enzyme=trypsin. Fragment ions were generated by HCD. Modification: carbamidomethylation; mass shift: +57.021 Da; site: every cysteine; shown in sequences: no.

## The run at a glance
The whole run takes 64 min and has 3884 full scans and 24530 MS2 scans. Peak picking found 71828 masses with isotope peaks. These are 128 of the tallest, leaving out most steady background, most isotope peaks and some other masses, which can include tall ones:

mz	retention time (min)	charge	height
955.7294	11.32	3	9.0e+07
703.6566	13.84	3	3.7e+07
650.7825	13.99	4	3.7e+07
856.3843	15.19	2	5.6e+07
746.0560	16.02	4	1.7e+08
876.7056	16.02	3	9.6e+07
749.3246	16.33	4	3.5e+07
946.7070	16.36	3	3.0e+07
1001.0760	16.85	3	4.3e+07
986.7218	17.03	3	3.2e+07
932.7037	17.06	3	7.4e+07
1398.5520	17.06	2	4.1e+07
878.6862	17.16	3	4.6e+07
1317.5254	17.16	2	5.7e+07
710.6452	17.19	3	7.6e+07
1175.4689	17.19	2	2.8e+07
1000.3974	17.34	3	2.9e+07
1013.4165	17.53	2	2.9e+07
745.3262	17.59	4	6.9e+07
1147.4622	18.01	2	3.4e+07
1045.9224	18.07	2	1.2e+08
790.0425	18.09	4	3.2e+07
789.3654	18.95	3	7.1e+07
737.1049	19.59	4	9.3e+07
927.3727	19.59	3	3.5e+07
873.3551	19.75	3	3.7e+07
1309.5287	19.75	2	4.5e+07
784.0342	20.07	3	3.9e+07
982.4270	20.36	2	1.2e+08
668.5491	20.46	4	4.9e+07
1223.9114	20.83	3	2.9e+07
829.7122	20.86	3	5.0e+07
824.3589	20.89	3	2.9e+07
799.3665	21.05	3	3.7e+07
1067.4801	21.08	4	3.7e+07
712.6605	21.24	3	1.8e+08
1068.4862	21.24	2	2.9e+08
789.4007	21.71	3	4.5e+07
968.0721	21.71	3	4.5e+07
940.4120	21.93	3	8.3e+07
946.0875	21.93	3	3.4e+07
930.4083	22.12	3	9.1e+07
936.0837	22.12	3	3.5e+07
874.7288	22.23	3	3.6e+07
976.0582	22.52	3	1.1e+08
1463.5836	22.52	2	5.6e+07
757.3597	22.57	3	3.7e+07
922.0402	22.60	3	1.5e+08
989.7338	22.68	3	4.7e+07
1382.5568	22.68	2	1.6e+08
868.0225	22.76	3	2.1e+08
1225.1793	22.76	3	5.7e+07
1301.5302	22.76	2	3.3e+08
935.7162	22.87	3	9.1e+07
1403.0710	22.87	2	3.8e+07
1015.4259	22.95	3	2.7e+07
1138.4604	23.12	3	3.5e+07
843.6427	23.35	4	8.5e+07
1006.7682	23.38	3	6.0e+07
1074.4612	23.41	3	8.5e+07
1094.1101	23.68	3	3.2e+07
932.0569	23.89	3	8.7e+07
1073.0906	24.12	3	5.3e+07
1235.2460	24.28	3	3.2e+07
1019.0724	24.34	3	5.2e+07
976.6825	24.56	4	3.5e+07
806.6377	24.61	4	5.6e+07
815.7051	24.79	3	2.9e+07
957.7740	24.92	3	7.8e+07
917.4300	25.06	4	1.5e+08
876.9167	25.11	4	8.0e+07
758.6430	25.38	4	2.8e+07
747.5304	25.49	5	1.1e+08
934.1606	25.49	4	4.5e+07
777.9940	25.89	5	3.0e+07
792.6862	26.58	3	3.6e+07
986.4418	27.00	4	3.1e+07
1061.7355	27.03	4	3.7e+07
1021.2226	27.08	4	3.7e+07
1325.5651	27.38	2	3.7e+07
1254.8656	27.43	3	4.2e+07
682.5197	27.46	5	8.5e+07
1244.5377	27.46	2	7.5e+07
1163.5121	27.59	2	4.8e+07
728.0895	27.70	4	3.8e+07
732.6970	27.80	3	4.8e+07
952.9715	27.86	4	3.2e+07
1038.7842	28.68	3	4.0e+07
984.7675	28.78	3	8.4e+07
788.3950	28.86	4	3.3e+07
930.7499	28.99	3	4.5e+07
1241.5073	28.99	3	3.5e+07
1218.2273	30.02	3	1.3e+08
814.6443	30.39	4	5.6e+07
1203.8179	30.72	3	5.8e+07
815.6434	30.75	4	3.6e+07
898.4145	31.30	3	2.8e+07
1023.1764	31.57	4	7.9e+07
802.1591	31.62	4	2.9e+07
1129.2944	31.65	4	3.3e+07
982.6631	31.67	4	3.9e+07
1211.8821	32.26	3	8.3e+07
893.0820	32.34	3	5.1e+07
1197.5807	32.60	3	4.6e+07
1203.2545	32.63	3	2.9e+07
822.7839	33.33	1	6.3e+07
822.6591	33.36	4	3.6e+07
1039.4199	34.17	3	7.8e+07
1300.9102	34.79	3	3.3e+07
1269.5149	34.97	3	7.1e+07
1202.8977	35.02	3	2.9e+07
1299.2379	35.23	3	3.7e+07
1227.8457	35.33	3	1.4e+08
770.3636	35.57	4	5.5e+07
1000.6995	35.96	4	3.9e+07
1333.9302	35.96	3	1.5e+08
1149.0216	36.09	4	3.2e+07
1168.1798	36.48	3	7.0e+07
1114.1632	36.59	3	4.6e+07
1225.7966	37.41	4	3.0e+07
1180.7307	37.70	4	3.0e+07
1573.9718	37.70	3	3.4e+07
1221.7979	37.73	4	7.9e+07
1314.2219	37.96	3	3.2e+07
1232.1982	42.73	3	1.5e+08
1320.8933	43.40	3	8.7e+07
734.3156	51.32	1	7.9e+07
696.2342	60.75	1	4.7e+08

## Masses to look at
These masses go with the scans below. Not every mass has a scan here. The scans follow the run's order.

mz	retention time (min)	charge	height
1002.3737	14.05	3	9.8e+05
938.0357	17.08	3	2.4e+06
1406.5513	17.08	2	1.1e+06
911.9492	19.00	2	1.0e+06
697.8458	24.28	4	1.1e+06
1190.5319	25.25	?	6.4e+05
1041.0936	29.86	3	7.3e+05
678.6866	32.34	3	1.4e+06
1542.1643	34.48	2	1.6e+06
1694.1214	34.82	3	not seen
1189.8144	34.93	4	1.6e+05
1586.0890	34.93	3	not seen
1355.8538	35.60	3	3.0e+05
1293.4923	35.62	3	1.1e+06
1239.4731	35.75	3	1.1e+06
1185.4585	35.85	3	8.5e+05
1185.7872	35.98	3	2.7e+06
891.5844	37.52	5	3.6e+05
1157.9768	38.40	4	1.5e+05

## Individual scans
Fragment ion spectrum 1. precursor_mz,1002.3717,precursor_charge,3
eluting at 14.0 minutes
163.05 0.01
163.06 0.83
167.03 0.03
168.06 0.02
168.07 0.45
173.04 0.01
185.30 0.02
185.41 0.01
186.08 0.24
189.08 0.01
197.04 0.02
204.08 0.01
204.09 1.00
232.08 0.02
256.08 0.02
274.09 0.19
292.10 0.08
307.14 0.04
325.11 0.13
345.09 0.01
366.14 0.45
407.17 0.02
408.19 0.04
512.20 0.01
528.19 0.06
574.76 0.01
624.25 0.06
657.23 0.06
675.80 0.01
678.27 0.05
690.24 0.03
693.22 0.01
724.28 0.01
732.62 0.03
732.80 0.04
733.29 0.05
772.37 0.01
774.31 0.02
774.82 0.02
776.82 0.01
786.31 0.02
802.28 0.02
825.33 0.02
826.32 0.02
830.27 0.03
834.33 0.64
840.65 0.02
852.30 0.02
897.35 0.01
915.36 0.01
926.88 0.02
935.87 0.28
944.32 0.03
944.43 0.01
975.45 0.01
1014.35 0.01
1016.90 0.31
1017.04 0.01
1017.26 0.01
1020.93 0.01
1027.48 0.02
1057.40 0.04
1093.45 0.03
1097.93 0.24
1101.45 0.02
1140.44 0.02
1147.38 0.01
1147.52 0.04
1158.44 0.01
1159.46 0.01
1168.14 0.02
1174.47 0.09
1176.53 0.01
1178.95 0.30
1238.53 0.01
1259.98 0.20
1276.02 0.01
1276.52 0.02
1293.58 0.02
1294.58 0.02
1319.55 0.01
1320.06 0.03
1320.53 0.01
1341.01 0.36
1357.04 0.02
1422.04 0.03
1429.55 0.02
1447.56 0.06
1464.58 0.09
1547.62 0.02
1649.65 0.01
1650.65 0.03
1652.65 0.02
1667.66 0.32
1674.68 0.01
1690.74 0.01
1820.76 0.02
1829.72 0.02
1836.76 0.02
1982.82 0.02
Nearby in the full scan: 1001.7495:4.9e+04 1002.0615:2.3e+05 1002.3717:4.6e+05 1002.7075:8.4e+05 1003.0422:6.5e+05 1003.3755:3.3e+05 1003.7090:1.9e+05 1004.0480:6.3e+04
Suggested sequence: DSCESNHNITCK plus an N-glycan near 1541 Da; its composition is open
Assignment confidence: fairly confident, 90%
Fragment annotation:
168.07 → HexNAc-2H2O oxonium
186.08 → HexNAc-H2O oxonium
204.09 → HexNAc oxonium
307.14 → y2
345.09 → b3-18
366.14 → HexHexNAc oxonium
408.19 → y3
528.19 → Hex2HexNAc oxonium
624.25 → Y2^3+
678.27 → Y3^3+
693.22 → b6
732.80 → Y0^2+
733.29 → Y0^2+ isotope
772.37 → y6
786.31 → Y5^3+
802.28 → a7
830.27 → b7
834.33 → Y1^2+
935.87 → Y2^2+
944.32 → b8
1016.90 → Y3^2+
1057.40 → b9
1097.93 → Y4^2+
1140.44 → b10-18
1158.44 → b10
1178.95 → Y5^2+
1464.58 → Y0
1667.66 → Y1

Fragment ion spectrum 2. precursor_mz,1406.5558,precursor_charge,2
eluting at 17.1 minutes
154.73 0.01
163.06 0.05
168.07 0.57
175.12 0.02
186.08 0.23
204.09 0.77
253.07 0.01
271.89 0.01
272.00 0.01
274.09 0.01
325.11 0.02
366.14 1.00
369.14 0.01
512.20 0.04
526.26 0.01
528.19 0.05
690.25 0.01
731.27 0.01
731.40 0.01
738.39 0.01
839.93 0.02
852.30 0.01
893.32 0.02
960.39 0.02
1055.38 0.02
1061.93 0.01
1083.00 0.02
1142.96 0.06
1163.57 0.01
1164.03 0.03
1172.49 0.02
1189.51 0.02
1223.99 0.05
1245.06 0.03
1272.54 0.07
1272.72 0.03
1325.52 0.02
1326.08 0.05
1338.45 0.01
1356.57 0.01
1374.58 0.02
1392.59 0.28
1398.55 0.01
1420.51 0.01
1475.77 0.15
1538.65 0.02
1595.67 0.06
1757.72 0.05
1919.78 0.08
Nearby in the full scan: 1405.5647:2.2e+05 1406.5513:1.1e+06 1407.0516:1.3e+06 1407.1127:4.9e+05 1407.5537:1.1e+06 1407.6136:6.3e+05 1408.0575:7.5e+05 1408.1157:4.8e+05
Suggested sequence: EEQYNSTYR, glycosylated (about 1623 Da of glycan, composition uncertain)
Assignment confidence: fairly confident, 90%
Fragment annotation:
168.07 → HexNAc-2H2O oxonium
175.12 → y1
186.08 → HexNAc-H2O oxonium
204.09 → HexNAc oxonium
366.14 → HexHexNAc oxonium
369.14 → b3-18
526.26 → y4
528.19 → Hex2HexNAc oxonium
960.39 → Y4^2+
1189.51 → Y0
1392.59 → Y1
1595.67 → Y2
1757.72 → Y3
1919.78 → Y4

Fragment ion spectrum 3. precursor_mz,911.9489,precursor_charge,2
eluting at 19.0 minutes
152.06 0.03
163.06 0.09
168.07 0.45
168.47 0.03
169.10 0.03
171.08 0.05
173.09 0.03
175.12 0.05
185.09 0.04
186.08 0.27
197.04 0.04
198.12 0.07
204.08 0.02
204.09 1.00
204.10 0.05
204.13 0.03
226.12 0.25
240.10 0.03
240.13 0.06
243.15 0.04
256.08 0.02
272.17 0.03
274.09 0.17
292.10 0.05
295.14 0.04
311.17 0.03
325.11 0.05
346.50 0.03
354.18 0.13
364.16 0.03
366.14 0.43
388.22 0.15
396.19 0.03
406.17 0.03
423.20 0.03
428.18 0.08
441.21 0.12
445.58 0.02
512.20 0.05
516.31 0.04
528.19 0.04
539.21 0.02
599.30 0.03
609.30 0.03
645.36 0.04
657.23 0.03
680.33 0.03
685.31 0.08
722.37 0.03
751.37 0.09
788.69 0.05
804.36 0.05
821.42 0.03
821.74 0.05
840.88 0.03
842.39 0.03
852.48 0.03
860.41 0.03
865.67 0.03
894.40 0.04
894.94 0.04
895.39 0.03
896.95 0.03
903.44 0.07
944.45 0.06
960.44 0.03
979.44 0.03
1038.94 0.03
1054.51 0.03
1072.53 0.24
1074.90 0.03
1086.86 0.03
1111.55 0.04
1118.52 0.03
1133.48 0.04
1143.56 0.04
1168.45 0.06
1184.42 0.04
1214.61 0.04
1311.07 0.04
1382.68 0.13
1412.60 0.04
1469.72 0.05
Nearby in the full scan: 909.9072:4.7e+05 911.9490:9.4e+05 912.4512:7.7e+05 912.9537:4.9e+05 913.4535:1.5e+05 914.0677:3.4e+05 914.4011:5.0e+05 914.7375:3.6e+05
Suggested sequence: PQQSPAAAPGGTDEKPSGK
Assignment confidence: confident, 99%
Fragment annotation:
198.12 → a2
204.13 → y2
226.12 → b2
240.13 → PAA internal
311.17 → PAAA internal
354.18 → b3
388.22 → y4
423.20 → b4-18
428.18 → PGGTD internal
441.21 → b4
516.31 → y5
609.30 → b6
645.36 → y6
680.33 → b7
751.37 → b8
903.44 → prec-17^2+
944.45 → b11-18
1054.51 → y11-18
1072.53 → y11
1143.56 → y12
1214.61 → y13
1382.68 → y15
1469.72 → y16

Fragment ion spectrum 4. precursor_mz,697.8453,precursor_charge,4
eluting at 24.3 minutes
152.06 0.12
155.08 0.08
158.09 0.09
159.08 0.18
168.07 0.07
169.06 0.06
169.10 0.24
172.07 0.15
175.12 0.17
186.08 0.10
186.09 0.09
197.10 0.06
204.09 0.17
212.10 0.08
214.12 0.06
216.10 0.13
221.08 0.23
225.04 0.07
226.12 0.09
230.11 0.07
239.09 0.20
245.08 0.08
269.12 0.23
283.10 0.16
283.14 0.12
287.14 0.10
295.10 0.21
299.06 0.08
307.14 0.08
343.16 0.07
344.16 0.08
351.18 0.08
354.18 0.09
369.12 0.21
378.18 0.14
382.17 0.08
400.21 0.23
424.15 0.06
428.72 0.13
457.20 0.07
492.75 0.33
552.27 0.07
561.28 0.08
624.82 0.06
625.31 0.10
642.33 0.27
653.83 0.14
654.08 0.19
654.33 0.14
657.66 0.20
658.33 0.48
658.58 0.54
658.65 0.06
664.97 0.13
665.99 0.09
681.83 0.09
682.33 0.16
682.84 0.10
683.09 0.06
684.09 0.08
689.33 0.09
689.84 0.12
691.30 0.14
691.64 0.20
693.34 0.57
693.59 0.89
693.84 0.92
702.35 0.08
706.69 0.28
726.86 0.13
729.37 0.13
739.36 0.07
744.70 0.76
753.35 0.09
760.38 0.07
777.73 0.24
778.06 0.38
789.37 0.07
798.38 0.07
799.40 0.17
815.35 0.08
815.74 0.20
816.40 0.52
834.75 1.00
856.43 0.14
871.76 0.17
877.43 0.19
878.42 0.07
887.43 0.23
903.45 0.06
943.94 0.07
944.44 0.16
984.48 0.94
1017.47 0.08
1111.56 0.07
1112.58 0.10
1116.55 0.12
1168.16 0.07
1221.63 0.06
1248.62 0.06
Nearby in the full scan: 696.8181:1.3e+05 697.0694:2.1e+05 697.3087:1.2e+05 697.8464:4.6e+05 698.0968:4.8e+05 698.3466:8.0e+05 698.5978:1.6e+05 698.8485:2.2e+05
Suggested sequence: GTQGNVNFGGRPQLPGSHPASSPAQGNR
Assignment confidence: confident, 99%
Fragment annotation:
155.08 → PG internal
158.09 → y1-17
159.08 → b2
169.10 → PA internal
172.07 → GN internal
175.12 → y1
186.09 → QG internal
212.10 → TQ-18 internal
214.12 → NV internal
226.12 → PQ internal
230.11 → TQ internal
269.12 → b3-18
287.14 → b3
343.16 → PASS internal
344.16 → b4
354.18 → PAQG internal
492.75 → y10^2+
552.27 → y11-18^2+
561.28 → y11^2+
642.33 → y6
657.66 → y20^3+
658.33 → b20^3+
681.83 → y14^2+
693.34 → prec-18^4+
693.59 → prec-17^4+
693.84 → prec-17^4+ isotope
706.69 → y21^3+
729.37 → y7
744.70 → y22^3+
777.73 → y23^3+
778.06 → y23^3+ isotope
798.38 → y8-18
815.74 → y24^3+
816.40 → y8
834.75 → y25^3+
877.43 → y26^3+
887.43 → y9
984.48 → y10
1116.55 → y22^2+

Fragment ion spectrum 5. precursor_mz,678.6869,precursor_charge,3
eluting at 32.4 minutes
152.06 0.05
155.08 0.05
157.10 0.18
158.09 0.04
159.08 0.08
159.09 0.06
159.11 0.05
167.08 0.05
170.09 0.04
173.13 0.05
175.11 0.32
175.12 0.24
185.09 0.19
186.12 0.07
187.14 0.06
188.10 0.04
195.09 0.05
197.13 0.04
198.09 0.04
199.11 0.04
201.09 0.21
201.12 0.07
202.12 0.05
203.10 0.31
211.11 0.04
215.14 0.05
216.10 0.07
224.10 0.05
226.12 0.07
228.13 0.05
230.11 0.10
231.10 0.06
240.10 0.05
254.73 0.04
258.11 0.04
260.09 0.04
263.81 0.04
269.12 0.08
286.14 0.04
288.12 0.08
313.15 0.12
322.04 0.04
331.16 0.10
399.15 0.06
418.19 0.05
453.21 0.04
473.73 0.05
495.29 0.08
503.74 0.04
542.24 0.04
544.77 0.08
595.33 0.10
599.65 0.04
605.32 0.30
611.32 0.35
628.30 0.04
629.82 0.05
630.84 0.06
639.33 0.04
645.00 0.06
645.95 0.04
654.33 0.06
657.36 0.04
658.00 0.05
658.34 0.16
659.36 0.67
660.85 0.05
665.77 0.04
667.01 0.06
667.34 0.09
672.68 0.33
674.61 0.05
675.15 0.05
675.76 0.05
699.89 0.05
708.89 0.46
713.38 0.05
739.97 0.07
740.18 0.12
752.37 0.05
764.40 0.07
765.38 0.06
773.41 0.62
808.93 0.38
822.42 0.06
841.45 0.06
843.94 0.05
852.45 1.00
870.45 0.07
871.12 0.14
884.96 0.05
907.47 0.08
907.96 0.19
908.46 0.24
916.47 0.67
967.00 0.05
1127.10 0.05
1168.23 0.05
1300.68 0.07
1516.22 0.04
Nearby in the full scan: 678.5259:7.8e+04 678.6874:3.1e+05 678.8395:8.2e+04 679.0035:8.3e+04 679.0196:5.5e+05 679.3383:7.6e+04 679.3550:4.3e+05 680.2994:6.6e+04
Suggested sequence: TTQSAEVGAAETTLTELRR
Assignment confidence: confident, 99%
Fragment annotation:
157.10 → VG internal
158.09 → y1-17
159.08 → SA internal
175.11 → a2
175.12 → y1
185.09 → b2-18
187.14 → TL-28 internal
188.10 → QS-28 internal
197.13 → TL-18 internal
198.09 → QS-18 internal
201.09 → AE internal
202.12 → TQ-28 internal
203.10 → b2
215.14 → TL internal
216.10 → QS internal
228.13 → VGA internal
230.11 → TQ internal
231.10 → ET internal
286.14 → EVG internal
288.12 → SAE internal
313.15 → b3-18
331.16 → b3
418.19 → b4
495.29 → y8^2+
595.33 → y10^2+
611.32 → y17^3+
630.84 → y11^2+
645.00 → y18^3+
657.36 → y5-17
659.36 → y12^2+
672.68 → prec-18^3+
699.89 → y13-18^2+
708.89 → y13^2+
764.40 → y14-18^2+
773.41 → y14^2+
808.93 → y15^2+
843.94 → y16-17^2+
852.45 → y16^2+
907.47 → y17-18^2+
907.96 → y17-17^2+
908.46 → y17-17^2+ isotope
916.47 → y17^2+
967.00 → y18^2+
1300.68 → y12-17

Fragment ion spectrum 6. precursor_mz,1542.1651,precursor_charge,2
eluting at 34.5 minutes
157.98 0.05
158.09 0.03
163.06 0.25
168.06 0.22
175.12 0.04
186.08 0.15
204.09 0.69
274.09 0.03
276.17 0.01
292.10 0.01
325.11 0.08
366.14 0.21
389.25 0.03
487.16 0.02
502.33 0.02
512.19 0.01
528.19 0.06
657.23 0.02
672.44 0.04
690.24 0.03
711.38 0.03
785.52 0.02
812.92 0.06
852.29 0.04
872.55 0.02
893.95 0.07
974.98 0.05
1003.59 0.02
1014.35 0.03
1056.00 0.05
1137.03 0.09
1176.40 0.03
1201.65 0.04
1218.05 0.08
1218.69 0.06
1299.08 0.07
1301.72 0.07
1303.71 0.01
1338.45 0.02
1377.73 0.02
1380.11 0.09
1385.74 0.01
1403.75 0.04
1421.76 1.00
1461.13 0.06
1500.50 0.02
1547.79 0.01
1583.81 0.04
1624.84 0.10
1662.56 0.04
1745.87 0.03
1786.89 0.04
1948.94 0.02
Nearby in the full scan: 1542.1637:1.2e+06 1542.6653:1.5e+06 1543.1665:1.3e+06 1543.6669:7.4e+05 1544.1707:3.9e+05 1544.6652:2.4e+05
Suggested sequence: TNMSLGLILTR, glycosylated (about 1865 Da of glycan, composition uncertain)
Assignment confidence: fairly confident, 90%
Fragment annotation:
168.06 → HexNAc-2H2O oxonium
175.12 → y1
186.08 → HexNAc-H2O oxonium
204.09 → HexNAc oxonium
276.17 → y2
366.14 → HexHexNAc oxonium
389.25 → y3
502.33 → y4
528.19 → Hex2HexNAc oxonium
672.44 → y6
711.38 → Y1^2+
785.52 → y7
812.92 → Y2^2+
872.55 → y8
893.95 → Y3^2+
974.98 → Y4^2+
1003.59 → y9
1056.00 → Y5^2+
1218.69 → Y0
1421.76 → Y1
1624.84 → Y2
1786.89 → Y3
1948.94 → Y4

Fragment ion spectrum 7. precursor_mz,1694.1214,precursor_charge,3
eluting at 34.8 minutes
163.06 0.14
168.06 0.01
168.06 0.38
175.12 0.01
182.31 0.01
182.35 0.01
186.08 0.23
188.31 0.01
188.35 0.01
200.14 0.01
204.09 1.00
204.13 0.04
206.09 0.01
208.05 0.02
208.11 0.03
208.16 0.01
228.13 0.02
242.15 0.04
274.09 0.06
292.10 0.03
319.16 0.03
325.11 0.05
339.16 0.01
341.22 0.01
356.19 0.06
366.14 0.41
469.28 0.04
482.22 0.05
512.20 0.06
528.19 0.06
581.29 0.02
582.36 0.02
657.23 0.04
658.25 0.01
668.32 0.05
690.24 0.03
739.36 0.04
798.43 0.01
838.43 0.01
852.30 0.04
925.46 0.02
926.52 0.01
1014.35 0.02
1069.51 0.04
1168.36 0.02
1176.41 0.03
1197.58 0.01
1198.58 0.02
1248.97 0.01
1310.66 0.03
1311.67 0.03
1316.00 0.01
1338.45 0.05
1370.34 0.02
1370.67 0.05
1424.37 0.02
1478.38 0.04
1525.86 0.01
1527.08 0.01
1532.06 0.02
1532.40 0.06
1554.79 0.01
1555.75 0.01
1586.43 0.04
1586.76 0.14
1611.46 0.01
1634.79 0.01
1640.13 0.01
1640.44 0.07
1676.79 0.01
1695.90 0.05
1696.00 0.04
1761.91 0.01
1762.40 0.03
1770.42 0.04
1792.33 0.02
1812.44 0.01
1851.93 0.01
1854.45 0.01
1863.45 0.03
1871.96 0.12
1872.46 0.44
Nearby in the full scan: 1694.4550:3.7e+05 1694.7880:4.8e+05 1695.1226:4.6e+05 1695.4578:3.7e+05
Suggested sequence: IQNILSEKPTVTTVYANNGSVLQGSSVASVYDGK with an N-glycan of about 1541 Da, composition not settled
Assignment confidence: fairly confident, 90%
Fragment annotation:
168.06 → HexNAc-2H2O oxonium
186.08 → HexNAc-H2O oxonium
200.14 → NI-28 internal
204.09 → HexNAc oxonium
204.13 → y2
228.13 → NI internal
242.15 → b2
319.16 → y3
339.16 → b3-17
341.22 → NIL internal
356.19 → b3
366.14 → HexHexNAc oxonium
469.28 → b4
482.22 → y4
528.19 → Hex2HexNAc oxonium
581.29 → y5
582.36 → b5
668.32 → y6
739.36 → y7
798.43 → b7
838.43 → y8
925.46 → y9
926.52 → b8
1069.51 → y11
1197.58 → y12
1198.58 → y12 isotope
1310.66 → y13
1311.67 → y13 isotope
1316.00 → Y2^3+
1770.42 → Y0^2+
1871.96 → Y1^2+
1872.46 → Y1^2+ isotope

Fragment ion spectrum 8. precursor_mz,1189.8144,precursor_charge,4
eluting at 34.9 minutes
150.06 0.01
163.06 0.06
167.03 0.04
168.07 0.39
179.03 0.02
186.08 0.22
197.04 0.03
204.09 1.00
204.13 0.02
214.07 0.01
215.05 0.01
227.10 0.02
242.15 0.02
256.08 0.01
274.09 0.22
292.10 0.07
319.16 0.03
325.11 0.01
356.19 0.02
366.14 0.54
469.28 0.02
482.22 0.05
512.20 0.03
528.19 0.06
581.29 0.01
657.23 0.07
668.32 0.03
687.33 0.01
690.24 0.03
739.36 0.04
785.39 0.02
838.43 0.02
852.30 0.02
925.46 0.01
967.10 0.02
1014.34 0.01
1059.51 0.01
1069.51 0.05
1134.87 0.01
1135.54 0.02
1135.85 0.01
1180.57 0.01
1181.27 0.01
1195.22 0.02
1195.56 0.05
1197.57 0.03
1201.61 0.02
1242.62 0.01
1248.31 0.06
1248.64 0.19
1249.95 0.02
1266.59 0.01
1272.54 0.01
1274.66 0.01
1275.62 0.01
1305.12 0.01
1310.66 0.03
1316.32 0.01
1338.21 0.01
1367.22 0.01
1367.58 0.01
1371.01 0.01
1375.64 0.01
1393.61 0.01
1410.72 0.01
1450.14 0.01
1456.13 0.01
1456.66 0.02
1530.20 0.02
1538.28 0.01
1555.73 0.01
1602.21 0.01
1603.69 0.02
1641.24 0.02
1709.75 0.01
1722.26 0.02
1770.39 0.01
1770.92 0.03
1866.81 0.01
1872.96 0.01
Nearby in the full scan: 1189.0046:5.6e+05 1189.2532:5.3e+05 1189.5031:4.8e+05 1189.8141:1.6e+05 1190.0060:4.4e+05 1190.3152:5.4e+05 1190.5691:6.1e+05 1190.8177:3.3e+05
Suggested sequence: IQNILSEKPTVTTVYANNGSVLQGSSVASVYDGK, glycosylated (about 1216 Da of glycan, composition uncertain)
Assignment confidence: fairly confident, 90%
Fragment annotation:
168.07 → HexNAc-2H2O oxonium
186.08 → HexNAc-H2O oxonium
204.09 → HexNAc oxonium
204.13 → y2
242.15 → b2
319.16 → y3
356.19 → b3
366.14 → HexHexNAc oxonium
469.28 → b4
482.22 → y4
528.19 → Hex2HexNAc oxonium
581.29 → y5
668.32 → y6
739.36 → y7
838.43 → y8
925.46 → y9
1069.51 → y11
1197.57 → y12
1248.31 → Y1^3+
1248.64 → Y1^3+ isotope
1310.66 → y13
1770.39 → Y0^2+

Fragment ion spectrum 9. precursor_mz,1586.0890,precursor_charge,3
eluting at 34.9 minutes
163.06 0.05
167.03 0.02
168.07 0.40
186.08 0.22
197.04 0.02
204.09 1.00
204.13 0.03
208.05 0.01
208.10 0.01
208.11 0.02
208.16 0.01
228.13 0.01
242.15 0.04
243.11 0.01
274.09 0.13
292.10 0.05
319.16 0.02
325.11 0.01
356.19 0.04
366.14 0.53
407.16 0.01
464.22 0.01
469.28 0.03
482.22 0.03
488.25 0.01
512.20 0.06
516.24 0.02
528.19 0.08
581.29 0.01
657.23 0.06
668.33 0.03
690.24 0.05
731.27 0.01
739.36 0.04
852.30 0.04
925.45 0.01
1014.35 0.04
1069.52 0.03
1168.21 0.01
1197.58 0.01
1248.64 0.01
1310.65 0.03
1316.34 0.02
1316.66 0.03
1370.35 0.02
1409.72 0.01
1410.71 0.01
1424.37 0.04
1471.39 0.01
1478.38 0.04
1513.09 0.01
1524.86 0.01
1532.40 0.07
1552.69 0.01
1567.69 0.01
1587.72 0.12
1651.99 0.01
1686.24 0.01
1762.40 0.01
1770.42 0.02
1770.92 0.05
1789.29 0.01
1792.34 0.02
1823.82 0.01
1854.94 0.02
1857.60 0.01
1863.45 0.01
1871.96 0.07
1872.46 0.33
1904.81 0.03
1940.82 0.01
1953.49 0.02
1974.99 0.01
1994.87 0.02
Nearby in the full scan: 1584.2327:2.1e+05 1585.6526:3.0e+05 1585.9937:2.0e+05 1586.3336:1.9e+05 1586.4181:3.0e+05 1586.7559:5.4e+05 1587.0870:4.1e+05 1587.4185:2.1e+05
Suggested sequence: IQNILSEKPTVTTVYANNGSVLQGSSVASVYDGK, glycosylated (about 1216 Da of glycan, composition uncertain)
Assignment confidence: fairly confident, 90%
Fragment annotation:
168.07 → HexNAc-2H2O oxonium
186.08 → HexNAc-H2O oxonium
204.09 → HexNAc oxonium
204.13 → y2
228.13 → NI internal
242.15 → b2
243.11 → QN internal
319.16 → y3
356.19 → b3
366.14 → HexHexNAc oxonium
464.22 → y4-18
469.28 → b4
482.22 → y4
528.19 → Hex2HexNAc oxonium
581.29 → y5
668.33 → y6
739.36 → y7
925.45 → y9
1069.52 → y11
1197.58 → y12
1310.65 → y13
1409.72 → y14
1410.71 → y14 isotope
1524.86 → b14
1770.42 → Y0^2+
1770.92 → Y0^2+ isotope
1871.96 → Y1^2+

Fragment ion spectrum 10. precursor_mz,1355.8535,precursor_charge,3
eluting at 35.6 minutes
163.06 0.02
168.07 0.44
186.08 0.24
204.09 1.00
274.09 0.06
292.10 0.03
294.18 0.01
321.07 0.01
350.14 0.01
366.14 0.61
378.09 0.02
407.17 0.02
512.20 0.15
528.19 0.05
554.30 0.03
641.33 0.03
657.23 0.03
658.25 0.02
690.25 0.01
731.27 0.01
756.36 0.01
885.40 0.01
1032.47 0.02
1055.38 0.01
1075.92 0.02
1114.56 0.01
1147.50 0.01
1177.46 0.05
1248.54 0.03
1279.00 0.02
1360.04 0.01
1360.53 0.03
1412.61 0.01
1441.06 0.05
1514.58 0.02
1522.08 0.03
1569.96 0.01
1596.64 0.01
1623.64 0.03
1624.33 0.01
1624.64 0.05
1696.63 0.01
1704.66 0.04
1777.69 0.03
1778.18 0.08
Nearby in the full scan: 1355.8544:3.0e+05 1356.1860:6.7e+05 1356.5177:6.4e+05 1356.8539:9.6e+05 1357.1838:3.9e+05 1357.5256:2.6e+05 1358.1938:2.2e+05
Suggested sequence: CCGFTNYTDFEDSPYFK plus an N-glycan near 1915 Da; its composition is open
Assignment confidence: fairly confident, 90%
Fragment annotation:
168.07 → HexNAc-2H2O oxonium
186.08 → HexNAc-H2O oxonium
204.09 → HexNAc oxonium
294.18 → y2
321.07 → b2
366.14 → HexHexNAc oxonium
378.09 → b3
512.20 → HexHexNAcFuc oxonium
528.19 → Hex2HexNAc oxonium
554.30 → y4
641.33 → y5
756.36 → y6
885.40 → y7
1032.47 → y8
1075.92 → Y0^2+
1147.50 → y9
1177.46 → Y1^2+
1248.54 → y10
1279.00 → Y2^2+
1360.04 → Y3^2+
1360.53 → Y3^2+ isotope
1441.06 → Y4^2+
1522.08 → Y5^2+

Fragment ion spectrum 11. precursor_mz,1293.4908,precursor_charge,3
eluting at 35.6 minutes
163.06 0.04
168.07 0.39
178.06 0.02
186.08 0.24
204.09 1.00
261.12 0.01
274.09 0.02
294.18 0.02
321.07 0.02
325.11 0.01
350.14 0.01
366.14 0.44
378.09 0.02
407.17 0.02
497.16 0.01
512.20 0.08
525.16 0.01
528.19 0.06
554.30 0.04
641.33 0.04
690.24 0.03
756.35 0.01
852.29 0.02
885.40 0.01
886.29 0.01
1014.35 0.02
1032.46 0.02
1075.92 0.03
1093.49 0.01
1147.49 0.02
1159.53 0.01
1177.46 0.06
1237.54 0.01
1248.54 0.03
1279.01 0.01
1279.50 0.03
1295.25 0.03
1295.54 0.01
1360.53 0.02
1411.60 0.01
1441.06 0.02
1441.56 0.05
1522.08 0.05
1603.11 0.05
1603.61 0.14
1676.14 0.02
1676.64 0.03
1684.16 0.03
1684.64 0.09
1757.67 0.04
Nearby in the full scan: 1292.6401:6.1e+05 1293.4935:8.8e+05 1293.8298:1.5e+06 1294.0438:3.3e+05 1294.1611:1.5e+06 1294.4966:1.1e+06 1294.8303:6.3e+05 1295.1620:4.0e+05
Suggested sequence: CCGFTN[+1727.6130]YTDFEDSPYFK
Assignment confidence: fairly confident, 90%
Fragment annotation:
168.07 → HexNAc-2H2O oxonium
186.08 → HexNAc-H2O oxonium
204.09 → HexNAc oxonium
261.12 → PY internal
294.18 → y2
321.07 → b2
366.14 → HexHexNAc oxonium
378.09 → b3
497.16 → a4
512.20 → HexHexNAcFuc oxonium
525.16 → b4
528.19 → Hex2HexNAc oxonium
554.30 → y4
641.33 → y5
756.35 → y6
885.40 → y7
886.29 → b7-17
1032.46 → y8
1075.92 → Y0^2+
1147.49 → y9
1177.46 → Y1^2+
1248.54 → y10
1279.01 → Y2^2+
1279.50 → Y2^2+ isotope
1411.60 → y11
1441.06 → Y4^2+
1441.56 → Y4^2+ isotope
1522.08 → Y5^2+

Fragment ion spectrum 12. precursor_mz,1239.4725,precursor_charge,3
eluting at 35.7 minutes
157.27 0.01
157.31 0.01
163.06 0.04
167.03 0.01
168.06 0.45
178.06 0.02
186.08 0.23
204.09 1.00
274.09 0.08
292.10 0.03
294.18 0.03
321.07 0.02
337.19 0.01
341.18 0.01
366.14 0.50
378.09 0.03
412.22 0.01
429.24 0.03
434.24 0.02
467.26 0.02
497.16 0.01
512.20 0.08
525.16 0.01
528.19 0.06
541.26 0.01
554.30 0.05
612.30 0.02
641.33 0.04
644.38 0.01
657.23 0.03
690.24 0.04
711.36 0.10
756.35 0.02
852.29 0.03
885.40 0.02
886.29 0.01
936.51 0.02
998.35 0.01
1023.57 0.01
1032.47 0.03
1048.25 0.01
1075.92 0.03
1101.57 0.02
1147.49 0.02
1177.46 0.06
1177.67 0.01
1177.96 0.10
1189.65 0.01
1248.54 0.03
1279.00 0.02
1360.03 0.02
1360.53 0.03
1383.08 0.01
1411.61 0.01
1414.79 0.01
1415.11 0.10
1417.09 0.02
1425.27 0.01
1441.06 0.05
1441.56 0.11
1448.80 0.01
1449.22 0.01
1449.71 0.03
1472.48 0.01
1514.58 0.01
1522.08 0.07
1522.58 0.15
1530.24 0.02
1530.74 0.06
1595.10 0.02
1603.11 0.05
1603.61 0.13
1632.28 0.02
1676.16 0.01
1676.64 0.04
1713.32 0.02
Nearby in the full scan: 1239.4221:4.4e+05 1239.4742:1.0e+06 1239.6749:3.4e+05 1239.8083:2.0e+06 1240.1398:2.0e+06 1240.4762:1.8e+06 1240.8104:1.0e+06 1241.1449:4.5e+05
Suggested sequence: CCGFTNYTDFEDSPYFK with an N-glycan of about 1566 Da, composition not settled
Assignment confidence: fairly confident, 90%
Fragment annotation:
168.06 → HexNAc-2H2O oxonium
186.08 → HexNAc-H2O oxonium
204.09 → HexNAc oxonium
294.18 → y2
321.07 → b2
366.14 → HexHexNAc oxonium
378.09 → b3
497.16 → a4
512.20 → HexHexNAcFuc oxonium
525.16 → b4
528.19 → Hex2HexNAc oxonium
554.30 → y4
641.33 → y5
756.35 → y6
885.40 → y7
886.29 → b7-17
1032.47 → y8
1075.92 → Y0^2+
1147.49 → y9
1177.46 → Y1^2+
1177.96 → Y1^2+ isotope
1248.54 → y10
1279.00 → Y2^2+
1360.03 → Y3^2+
1360.53 → Y3^2+ isotope
1411.61 → y11
1441.06 → Y4^2+
1441.56 → Y4^2+ isotope
1522.08 → Y5^2+
1522.58 → Y5^2+ isotope

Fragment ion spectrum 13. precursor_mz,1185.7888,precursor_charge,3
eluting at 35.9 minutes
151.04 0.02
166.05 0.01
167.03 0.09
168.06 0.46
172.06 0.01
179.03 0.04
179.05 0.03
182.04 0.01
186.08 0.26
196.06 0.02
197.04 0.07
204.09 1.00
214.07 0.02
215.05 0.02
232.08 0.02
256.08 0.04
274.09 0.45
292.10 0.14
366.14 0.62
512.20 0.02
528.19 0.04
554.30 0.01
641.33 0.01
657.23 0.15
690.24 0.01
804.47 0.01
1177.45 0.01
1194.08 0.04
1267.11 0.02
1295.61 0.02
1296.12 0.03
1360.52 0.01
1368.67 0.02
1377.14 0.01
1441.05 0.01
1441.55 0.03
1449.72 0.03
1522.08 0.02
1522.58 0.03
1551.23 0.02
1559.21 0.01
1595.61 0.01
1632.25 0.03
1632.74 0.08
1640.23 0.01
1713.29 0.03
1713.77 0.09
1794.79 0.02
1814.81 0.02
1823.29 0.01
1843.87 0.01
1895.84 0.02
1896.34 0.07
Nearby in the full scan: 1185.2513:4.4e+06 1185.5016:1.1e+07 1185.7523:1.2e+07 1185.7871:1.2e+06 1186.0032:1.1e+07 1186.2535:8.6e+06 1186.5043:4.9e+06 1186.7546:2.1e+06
Suggested sequence: unidentified

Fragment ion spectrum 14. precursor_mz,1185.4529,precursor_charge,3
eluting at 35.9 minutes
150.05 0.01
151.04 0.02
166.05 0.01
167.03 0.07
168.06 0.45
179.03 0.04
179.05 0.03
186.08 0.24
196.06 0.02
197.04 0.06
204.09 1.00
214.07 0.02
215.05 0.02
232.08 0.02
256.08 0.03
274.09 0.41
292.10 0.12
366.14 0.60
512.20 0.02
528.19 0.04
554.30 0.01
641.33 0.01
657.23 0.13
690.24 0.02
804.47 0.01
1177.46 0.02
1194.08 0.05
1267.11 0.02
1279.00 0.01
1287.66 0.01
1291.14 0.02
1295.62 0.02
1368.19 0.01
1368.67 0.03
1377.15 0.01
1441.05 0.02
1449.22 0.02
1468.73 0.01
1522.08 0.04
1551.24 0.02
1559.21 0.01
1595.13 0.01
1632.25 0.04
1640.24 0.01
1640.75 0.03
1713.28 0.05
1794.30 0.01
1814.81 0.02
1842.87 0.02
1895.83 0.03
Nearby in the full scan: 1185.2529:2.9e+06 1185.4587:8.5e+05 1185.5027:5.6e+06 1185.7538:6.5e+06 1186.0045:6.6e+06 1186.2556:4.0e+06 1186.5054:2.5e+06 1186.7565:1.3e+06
Suggested sequence: none found

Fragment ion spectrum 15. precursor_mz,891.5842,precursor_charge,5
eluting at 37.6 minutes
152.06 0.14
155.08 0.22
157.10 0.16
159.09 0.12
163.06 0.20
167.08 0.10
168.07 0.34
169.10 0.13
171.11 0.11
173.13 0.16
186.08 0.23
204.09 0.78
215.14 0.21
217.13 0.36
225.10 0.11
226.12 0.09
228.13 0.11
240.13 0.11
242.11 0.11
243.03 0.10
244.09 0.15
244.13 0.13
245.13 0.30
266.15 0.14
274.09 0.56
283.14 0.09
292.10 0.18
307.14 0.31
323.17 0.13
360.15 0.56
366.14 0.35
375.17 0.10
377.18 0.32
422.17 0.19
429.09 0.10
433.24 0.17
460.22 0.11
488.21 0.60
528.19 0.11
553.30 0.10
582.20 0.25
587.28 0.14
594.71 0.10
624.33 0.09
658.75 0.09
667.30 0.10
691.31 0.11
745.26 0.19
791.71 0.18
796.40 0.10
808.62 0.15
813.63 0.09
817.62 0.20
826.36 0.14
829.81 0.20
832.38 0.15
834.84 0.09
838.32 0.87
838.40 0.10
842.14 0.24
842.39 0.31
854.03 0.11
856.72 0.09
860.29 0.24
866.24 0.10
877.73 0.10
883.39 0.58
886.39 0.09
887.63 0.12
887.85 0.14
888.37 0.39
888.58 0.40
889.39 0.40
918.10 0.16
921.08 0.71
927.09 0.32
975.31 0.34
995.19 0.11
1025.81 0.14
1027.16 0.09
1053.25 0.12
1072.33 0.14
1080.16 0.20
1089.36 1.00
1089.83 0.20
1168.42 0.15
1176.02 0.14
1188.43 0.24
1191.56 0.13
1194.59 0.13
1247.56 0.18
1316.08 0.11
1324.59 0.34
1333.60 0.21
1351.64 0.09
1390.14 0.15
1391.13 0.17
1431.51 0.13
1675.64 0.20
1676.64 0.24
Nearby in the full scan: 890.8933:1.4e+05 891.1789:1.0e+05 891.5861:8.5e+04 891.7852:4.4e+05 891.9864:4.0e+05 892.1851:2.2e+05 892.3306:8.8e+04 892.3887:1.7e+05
Suggested sequence: GVSLTN[+0.9840]HHFYDESKPFTCLDGSATIPFDQVNDDYCDCK
Assignment confidence: leaning, 70%
Fragment annotation:
157.10 → b2
226.12 → b3-18
244.13 → b3
283.14 → b8^3+
307.14 → y2
360.15 → PFD internal
375.17 → TCL internal
422.17 → y3
488.21 → PFDQ internal
582.20 → y4
587.28 → PFDQV internal
594.71 → y9^2+
658.75 → y10^2+
745.26 → y5
829.81 → y13-17^2+
838.32 → y13^2+
860.29 → y6
889.39 → b24^3+
927.09 → b25^3+
975.31 → y7
1072.33 → y8-17
1089.36 → y8
1188.43 → y9
1247.56 → b22^2+
1324.59 → b24-18^2+
1333.60 → b24^2+
1390.14 → b25^2+
1431.51 → y11
1675.64 → y13
1676.64 → y13 isotope

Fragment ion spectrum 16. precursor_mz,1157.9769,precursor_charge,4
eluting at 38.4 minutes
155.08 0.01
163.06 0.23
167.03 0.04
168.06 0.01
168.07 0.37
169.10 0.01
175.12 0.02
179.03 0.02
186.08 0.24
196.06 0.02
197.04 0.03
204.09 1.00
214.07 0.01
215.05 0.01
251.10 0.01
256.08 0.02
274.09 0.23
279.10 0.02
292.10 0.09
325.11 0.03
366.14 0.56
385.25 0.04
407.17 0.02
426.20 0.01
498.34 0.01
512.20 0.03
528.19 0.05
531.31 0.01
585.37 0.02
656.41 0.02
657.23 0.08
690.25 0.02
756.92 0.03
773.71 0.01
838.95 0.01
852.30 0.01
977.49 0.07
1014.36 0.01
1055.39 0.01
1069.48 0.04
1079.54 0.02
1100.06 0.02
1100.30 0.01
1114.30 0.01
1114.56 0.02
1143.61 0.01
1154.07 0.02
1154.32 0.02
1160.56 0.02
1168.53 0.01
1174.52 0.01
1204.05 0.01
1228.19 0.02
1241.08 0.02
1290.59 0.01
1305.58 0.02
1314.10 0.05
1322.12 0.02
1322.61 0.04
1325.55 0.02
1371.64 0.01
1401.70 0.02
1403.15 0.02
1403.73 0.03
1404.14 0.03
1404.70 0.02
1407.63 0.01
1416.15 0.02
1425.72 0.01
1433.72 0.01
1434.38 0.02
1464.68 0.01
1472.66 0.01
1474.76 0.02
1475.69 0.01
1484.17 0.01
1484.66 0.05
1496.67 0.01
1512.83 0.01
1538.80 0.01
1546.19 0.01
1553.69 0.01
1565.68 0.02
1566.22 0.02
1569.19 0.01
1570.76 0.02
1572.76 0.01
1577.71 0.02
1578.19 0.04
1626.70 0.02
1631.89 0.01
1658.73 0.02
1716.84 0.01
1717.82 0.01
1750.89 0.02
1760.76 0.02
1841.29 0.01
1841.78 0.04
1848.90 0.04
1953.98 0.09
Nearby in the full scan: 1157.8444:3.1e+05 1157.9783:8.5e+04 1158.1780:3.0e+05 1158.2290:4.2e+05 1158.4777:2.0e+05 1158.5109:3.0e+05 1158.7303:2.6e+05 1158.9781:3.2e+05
Suggested sequence: DYYPIN[+2878.0154]ESLASLPLR
Assignment confidence: fairly confident, 90%
Fragment annotation:
168.07 → HexNAc-2H2O oxonium
175.12 → y1
186.08 → HexNAc-H2O oxonium
204.09 → HexNAc oxonium
251.10 → a2
274.09 → NeuAc-H2O oxonium
279.10 → b2
292.10 → NeuAc oxonium
366.14 → HexHexNAc oxonium
385.25 → y3
498.34 → y4
512.20 → HexHexNAcFuc oxonium
528.19 → Hex2HexNAc oxonium
585.37 → y5
656.41 → y6
657.23 → HexHexNAcNeuAc oxonium
773.71 → Y3^3+
977.49 → Y1^2+
1241.08 → Y4^2+
1322.12 → Y5^2+
1750.89 → Y0
1953.98 → Y1

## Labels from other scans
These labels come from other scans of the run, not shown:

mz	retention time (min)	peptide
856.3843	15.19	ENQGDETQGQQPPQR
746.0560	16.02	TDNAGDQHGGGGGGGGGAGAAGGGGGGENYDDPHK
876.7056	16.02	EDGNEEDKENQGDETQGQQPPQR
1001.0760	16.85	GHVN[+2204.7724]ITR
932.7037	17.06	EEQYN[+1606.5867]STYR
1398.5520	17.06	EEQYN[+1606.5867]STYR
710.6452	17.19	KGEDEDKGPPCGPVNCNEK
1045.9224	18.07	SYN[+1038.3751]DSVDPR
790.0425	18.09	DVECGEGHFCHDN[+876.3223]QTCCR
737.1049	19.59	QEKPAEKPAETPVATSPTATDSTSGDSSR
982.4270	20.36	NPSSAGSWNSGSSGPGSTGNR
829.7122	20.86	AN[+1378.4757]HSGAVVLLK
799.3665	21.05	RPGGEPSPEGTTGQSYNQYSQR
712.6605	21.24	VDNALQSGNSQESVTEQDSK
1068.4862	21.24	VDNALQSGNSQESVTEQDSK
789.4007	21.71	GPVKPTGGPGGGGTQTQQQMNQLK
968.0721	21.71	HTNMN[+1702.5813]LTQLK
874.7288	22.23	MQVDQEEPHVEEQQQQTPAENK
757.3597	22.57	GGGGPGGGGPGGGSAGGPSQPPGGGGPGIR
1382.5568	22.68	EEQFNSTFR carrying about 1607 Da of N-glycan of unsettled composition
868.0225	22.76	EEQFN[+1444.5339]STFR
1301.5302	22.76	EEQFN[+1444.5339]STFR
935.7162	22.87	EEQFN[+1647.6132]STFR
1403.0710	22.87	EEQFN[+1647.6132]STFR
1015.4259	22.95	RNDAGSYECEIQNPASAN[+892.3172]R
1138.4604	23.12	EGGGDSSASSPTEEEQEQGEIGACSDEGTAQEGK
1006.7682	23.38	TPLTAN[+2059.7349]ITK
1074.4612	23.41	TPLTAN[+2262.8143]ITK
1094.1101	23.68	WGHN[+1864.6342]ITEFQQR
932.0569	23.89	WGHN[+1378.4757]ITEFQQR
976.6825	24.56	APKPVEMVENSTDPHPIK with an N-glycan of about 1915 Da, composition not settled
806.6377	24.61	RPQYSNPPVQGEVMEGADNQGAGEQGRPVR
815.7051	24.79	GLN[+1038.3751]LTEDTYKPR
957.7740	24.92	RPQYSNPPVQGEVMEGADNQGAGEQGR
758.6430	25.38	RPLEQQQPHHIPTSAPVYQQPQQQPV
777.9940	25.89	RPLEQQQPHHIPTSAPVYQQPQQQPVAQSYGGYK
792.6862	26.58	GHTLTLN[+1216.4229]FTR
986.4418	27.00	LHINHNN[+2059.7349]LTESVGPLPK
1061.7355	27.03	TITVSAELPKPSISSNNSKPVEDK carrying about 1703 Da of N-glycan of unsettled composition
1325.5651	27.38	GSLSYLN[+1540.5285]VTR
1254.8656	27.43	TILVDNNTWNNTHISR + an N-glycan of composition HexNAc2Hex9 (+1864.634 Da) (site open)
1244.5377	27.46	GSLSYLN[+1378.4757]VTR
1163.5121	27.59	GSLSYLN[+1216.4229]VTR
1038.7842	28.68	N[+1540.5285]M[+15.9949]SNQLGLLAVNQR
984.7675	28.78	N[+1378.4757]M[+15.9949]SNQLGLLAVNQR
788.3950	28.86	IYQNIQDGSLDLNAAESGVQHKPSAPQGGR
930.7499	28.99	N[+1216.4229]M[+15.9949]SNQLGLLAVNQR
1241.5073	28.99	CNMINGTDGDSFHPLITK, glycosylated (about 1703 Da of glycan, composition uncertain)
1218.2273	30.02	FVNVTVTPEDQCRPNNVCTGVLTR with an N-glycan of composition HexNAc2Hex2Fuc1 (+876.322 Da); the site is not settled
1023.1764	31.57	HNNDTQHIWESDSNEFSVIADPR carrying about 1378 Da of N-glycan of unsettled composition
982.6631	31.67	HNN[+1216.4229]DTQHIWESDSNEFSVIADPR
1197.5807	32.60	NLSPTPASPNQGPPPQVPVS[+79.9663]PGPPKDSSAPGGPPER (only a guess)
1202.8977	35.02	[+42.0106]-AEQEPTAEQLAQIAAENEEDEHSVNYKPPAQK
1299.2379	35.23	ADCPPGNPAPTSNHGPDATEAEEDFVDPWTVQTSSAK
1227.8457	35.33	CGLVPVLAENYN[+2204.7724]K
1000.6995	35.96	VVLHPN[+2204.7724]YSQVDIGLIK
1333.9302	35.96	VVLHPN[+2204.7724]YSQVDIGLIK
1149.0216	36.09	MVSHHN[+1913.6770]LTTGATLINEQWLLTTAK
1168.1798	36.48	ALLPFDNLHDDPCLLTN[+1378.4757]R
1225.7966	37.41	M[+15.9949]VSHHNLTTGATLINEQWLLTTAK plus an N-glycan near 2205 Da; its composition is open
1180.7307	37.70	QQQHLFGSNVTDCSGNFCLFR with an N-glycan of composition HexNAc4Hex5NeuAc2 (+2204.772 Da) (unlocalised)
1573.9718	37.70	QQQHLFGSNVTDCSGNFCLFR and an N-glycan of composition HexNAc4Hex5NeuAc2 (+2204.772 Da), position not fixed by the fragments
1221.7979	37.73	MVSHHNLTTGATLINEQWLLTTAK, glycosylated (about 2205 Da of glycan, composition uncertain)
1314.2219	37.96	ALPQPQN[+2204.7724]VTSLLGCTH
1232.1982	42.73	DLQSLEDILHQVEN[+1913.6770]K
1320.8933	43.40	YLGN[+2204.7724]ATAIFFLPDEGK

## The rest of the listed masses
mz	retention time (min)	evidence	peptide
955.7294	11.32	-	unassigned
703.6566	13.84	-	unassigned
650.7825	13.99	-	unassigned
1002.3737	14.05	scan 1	DSCESNHNITCK, glycosylated (about 1541 Da of glycan, composition uncertain)
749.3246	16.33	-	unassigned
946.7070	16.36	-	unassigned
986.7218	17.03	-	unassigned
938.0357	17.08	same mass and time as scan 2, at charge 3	EEQYNSTYR plus an N-glycan near 1623 Da; its composition is open
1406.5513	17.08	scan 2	EEQYNSTYR with an N-glycan of about 1623 Da, composition not settled
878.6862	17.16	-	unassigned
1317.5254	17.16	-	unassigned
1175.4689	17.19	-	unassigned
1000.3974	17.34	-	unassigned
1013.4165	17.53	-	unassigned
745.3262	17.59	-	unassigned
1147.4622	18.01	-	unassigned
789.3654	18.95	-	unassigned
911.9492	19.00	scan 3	PQQSPAAAPGGTDEKPSGK
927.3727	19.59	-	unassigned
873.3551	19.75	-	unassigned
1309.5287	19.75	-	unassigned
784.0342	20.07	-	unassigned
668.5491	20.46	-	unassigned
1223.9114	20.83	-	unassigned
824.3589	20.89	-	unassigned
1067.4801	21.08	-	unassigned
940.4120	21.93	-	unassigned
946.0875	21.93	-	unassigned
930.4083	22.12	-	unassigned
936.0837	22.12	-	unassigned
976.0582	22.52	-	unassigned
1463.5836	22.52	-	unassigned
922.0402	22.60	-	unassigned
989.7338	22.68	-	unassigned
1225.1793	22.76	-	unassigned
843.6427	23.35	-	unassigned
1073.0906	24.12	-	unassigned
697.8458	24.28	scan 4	GTQGNVNFGGRPQLPGSHPASSPAQGNR
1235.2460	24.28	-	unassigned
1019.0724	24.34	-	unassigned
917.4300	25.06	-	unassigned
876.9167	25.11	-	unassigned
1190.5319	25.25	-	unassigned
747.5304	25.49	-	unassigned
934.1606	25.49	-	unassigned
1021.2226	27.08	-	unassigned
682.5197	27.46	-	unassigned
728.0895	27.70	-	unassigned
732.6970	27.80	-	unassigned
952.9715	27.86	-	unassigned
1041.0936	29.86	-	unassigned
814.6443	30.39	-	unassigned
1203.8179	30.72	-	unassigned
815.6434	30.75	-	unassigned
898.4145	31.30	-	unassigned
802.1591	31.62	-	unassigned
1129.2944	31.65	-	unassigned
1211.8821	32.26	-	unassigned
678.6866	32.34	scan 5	TTQSAEVGAAETTLTELRR
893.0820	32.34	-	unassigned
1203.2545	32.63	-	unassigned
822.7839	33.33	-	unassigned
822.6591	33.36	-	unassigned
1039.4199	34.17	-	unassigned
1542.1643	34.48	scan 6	TNMSLGLILTR, glycosylated (about 1865 Da of glycan, composition uncertain)
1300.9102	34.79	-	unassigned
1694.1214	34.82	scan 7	IQNILSEKPTVTTVYANNGSVLQGSSVASVYDGK plus an N-glycan near 1541 Da; its composition is open
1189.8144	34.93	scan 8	IQNILSEKPTVTTVYANNGSVLQGSSVASVYDGK with an N-glycan of about 1216 Da, composition not settled
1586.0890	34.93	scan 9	IQNILSEKPTVTTVYANNGSVLQGSSVASVYDGK with an N-glycan of about 1216 Da, composition not settled
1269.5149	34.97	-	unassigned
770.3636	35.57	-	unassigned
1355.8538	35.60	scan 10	CCGFTNYTDFEDSPYFK plus an N-glycan near 1915 Da; its composition is open
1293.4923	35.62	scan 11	CCGFTN[+1727.6130]YTDFEDSPYFK
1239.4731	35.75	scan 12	CCGFTNYTDFEDSPYFK, glycosylated (about 1566 Da of glycan, composition uncertain)
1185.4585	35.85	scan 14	unassigned
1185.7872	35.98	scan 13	unassigned
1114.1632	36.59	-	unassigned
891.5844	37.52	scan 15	GVSLTN[+0.9840]HHFYDESKPFTCLDGSATIPFDQVNDDYCDCK (uncertain)
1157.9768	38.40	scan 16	DYYPIN[+2878.0154]ESLASLPLR
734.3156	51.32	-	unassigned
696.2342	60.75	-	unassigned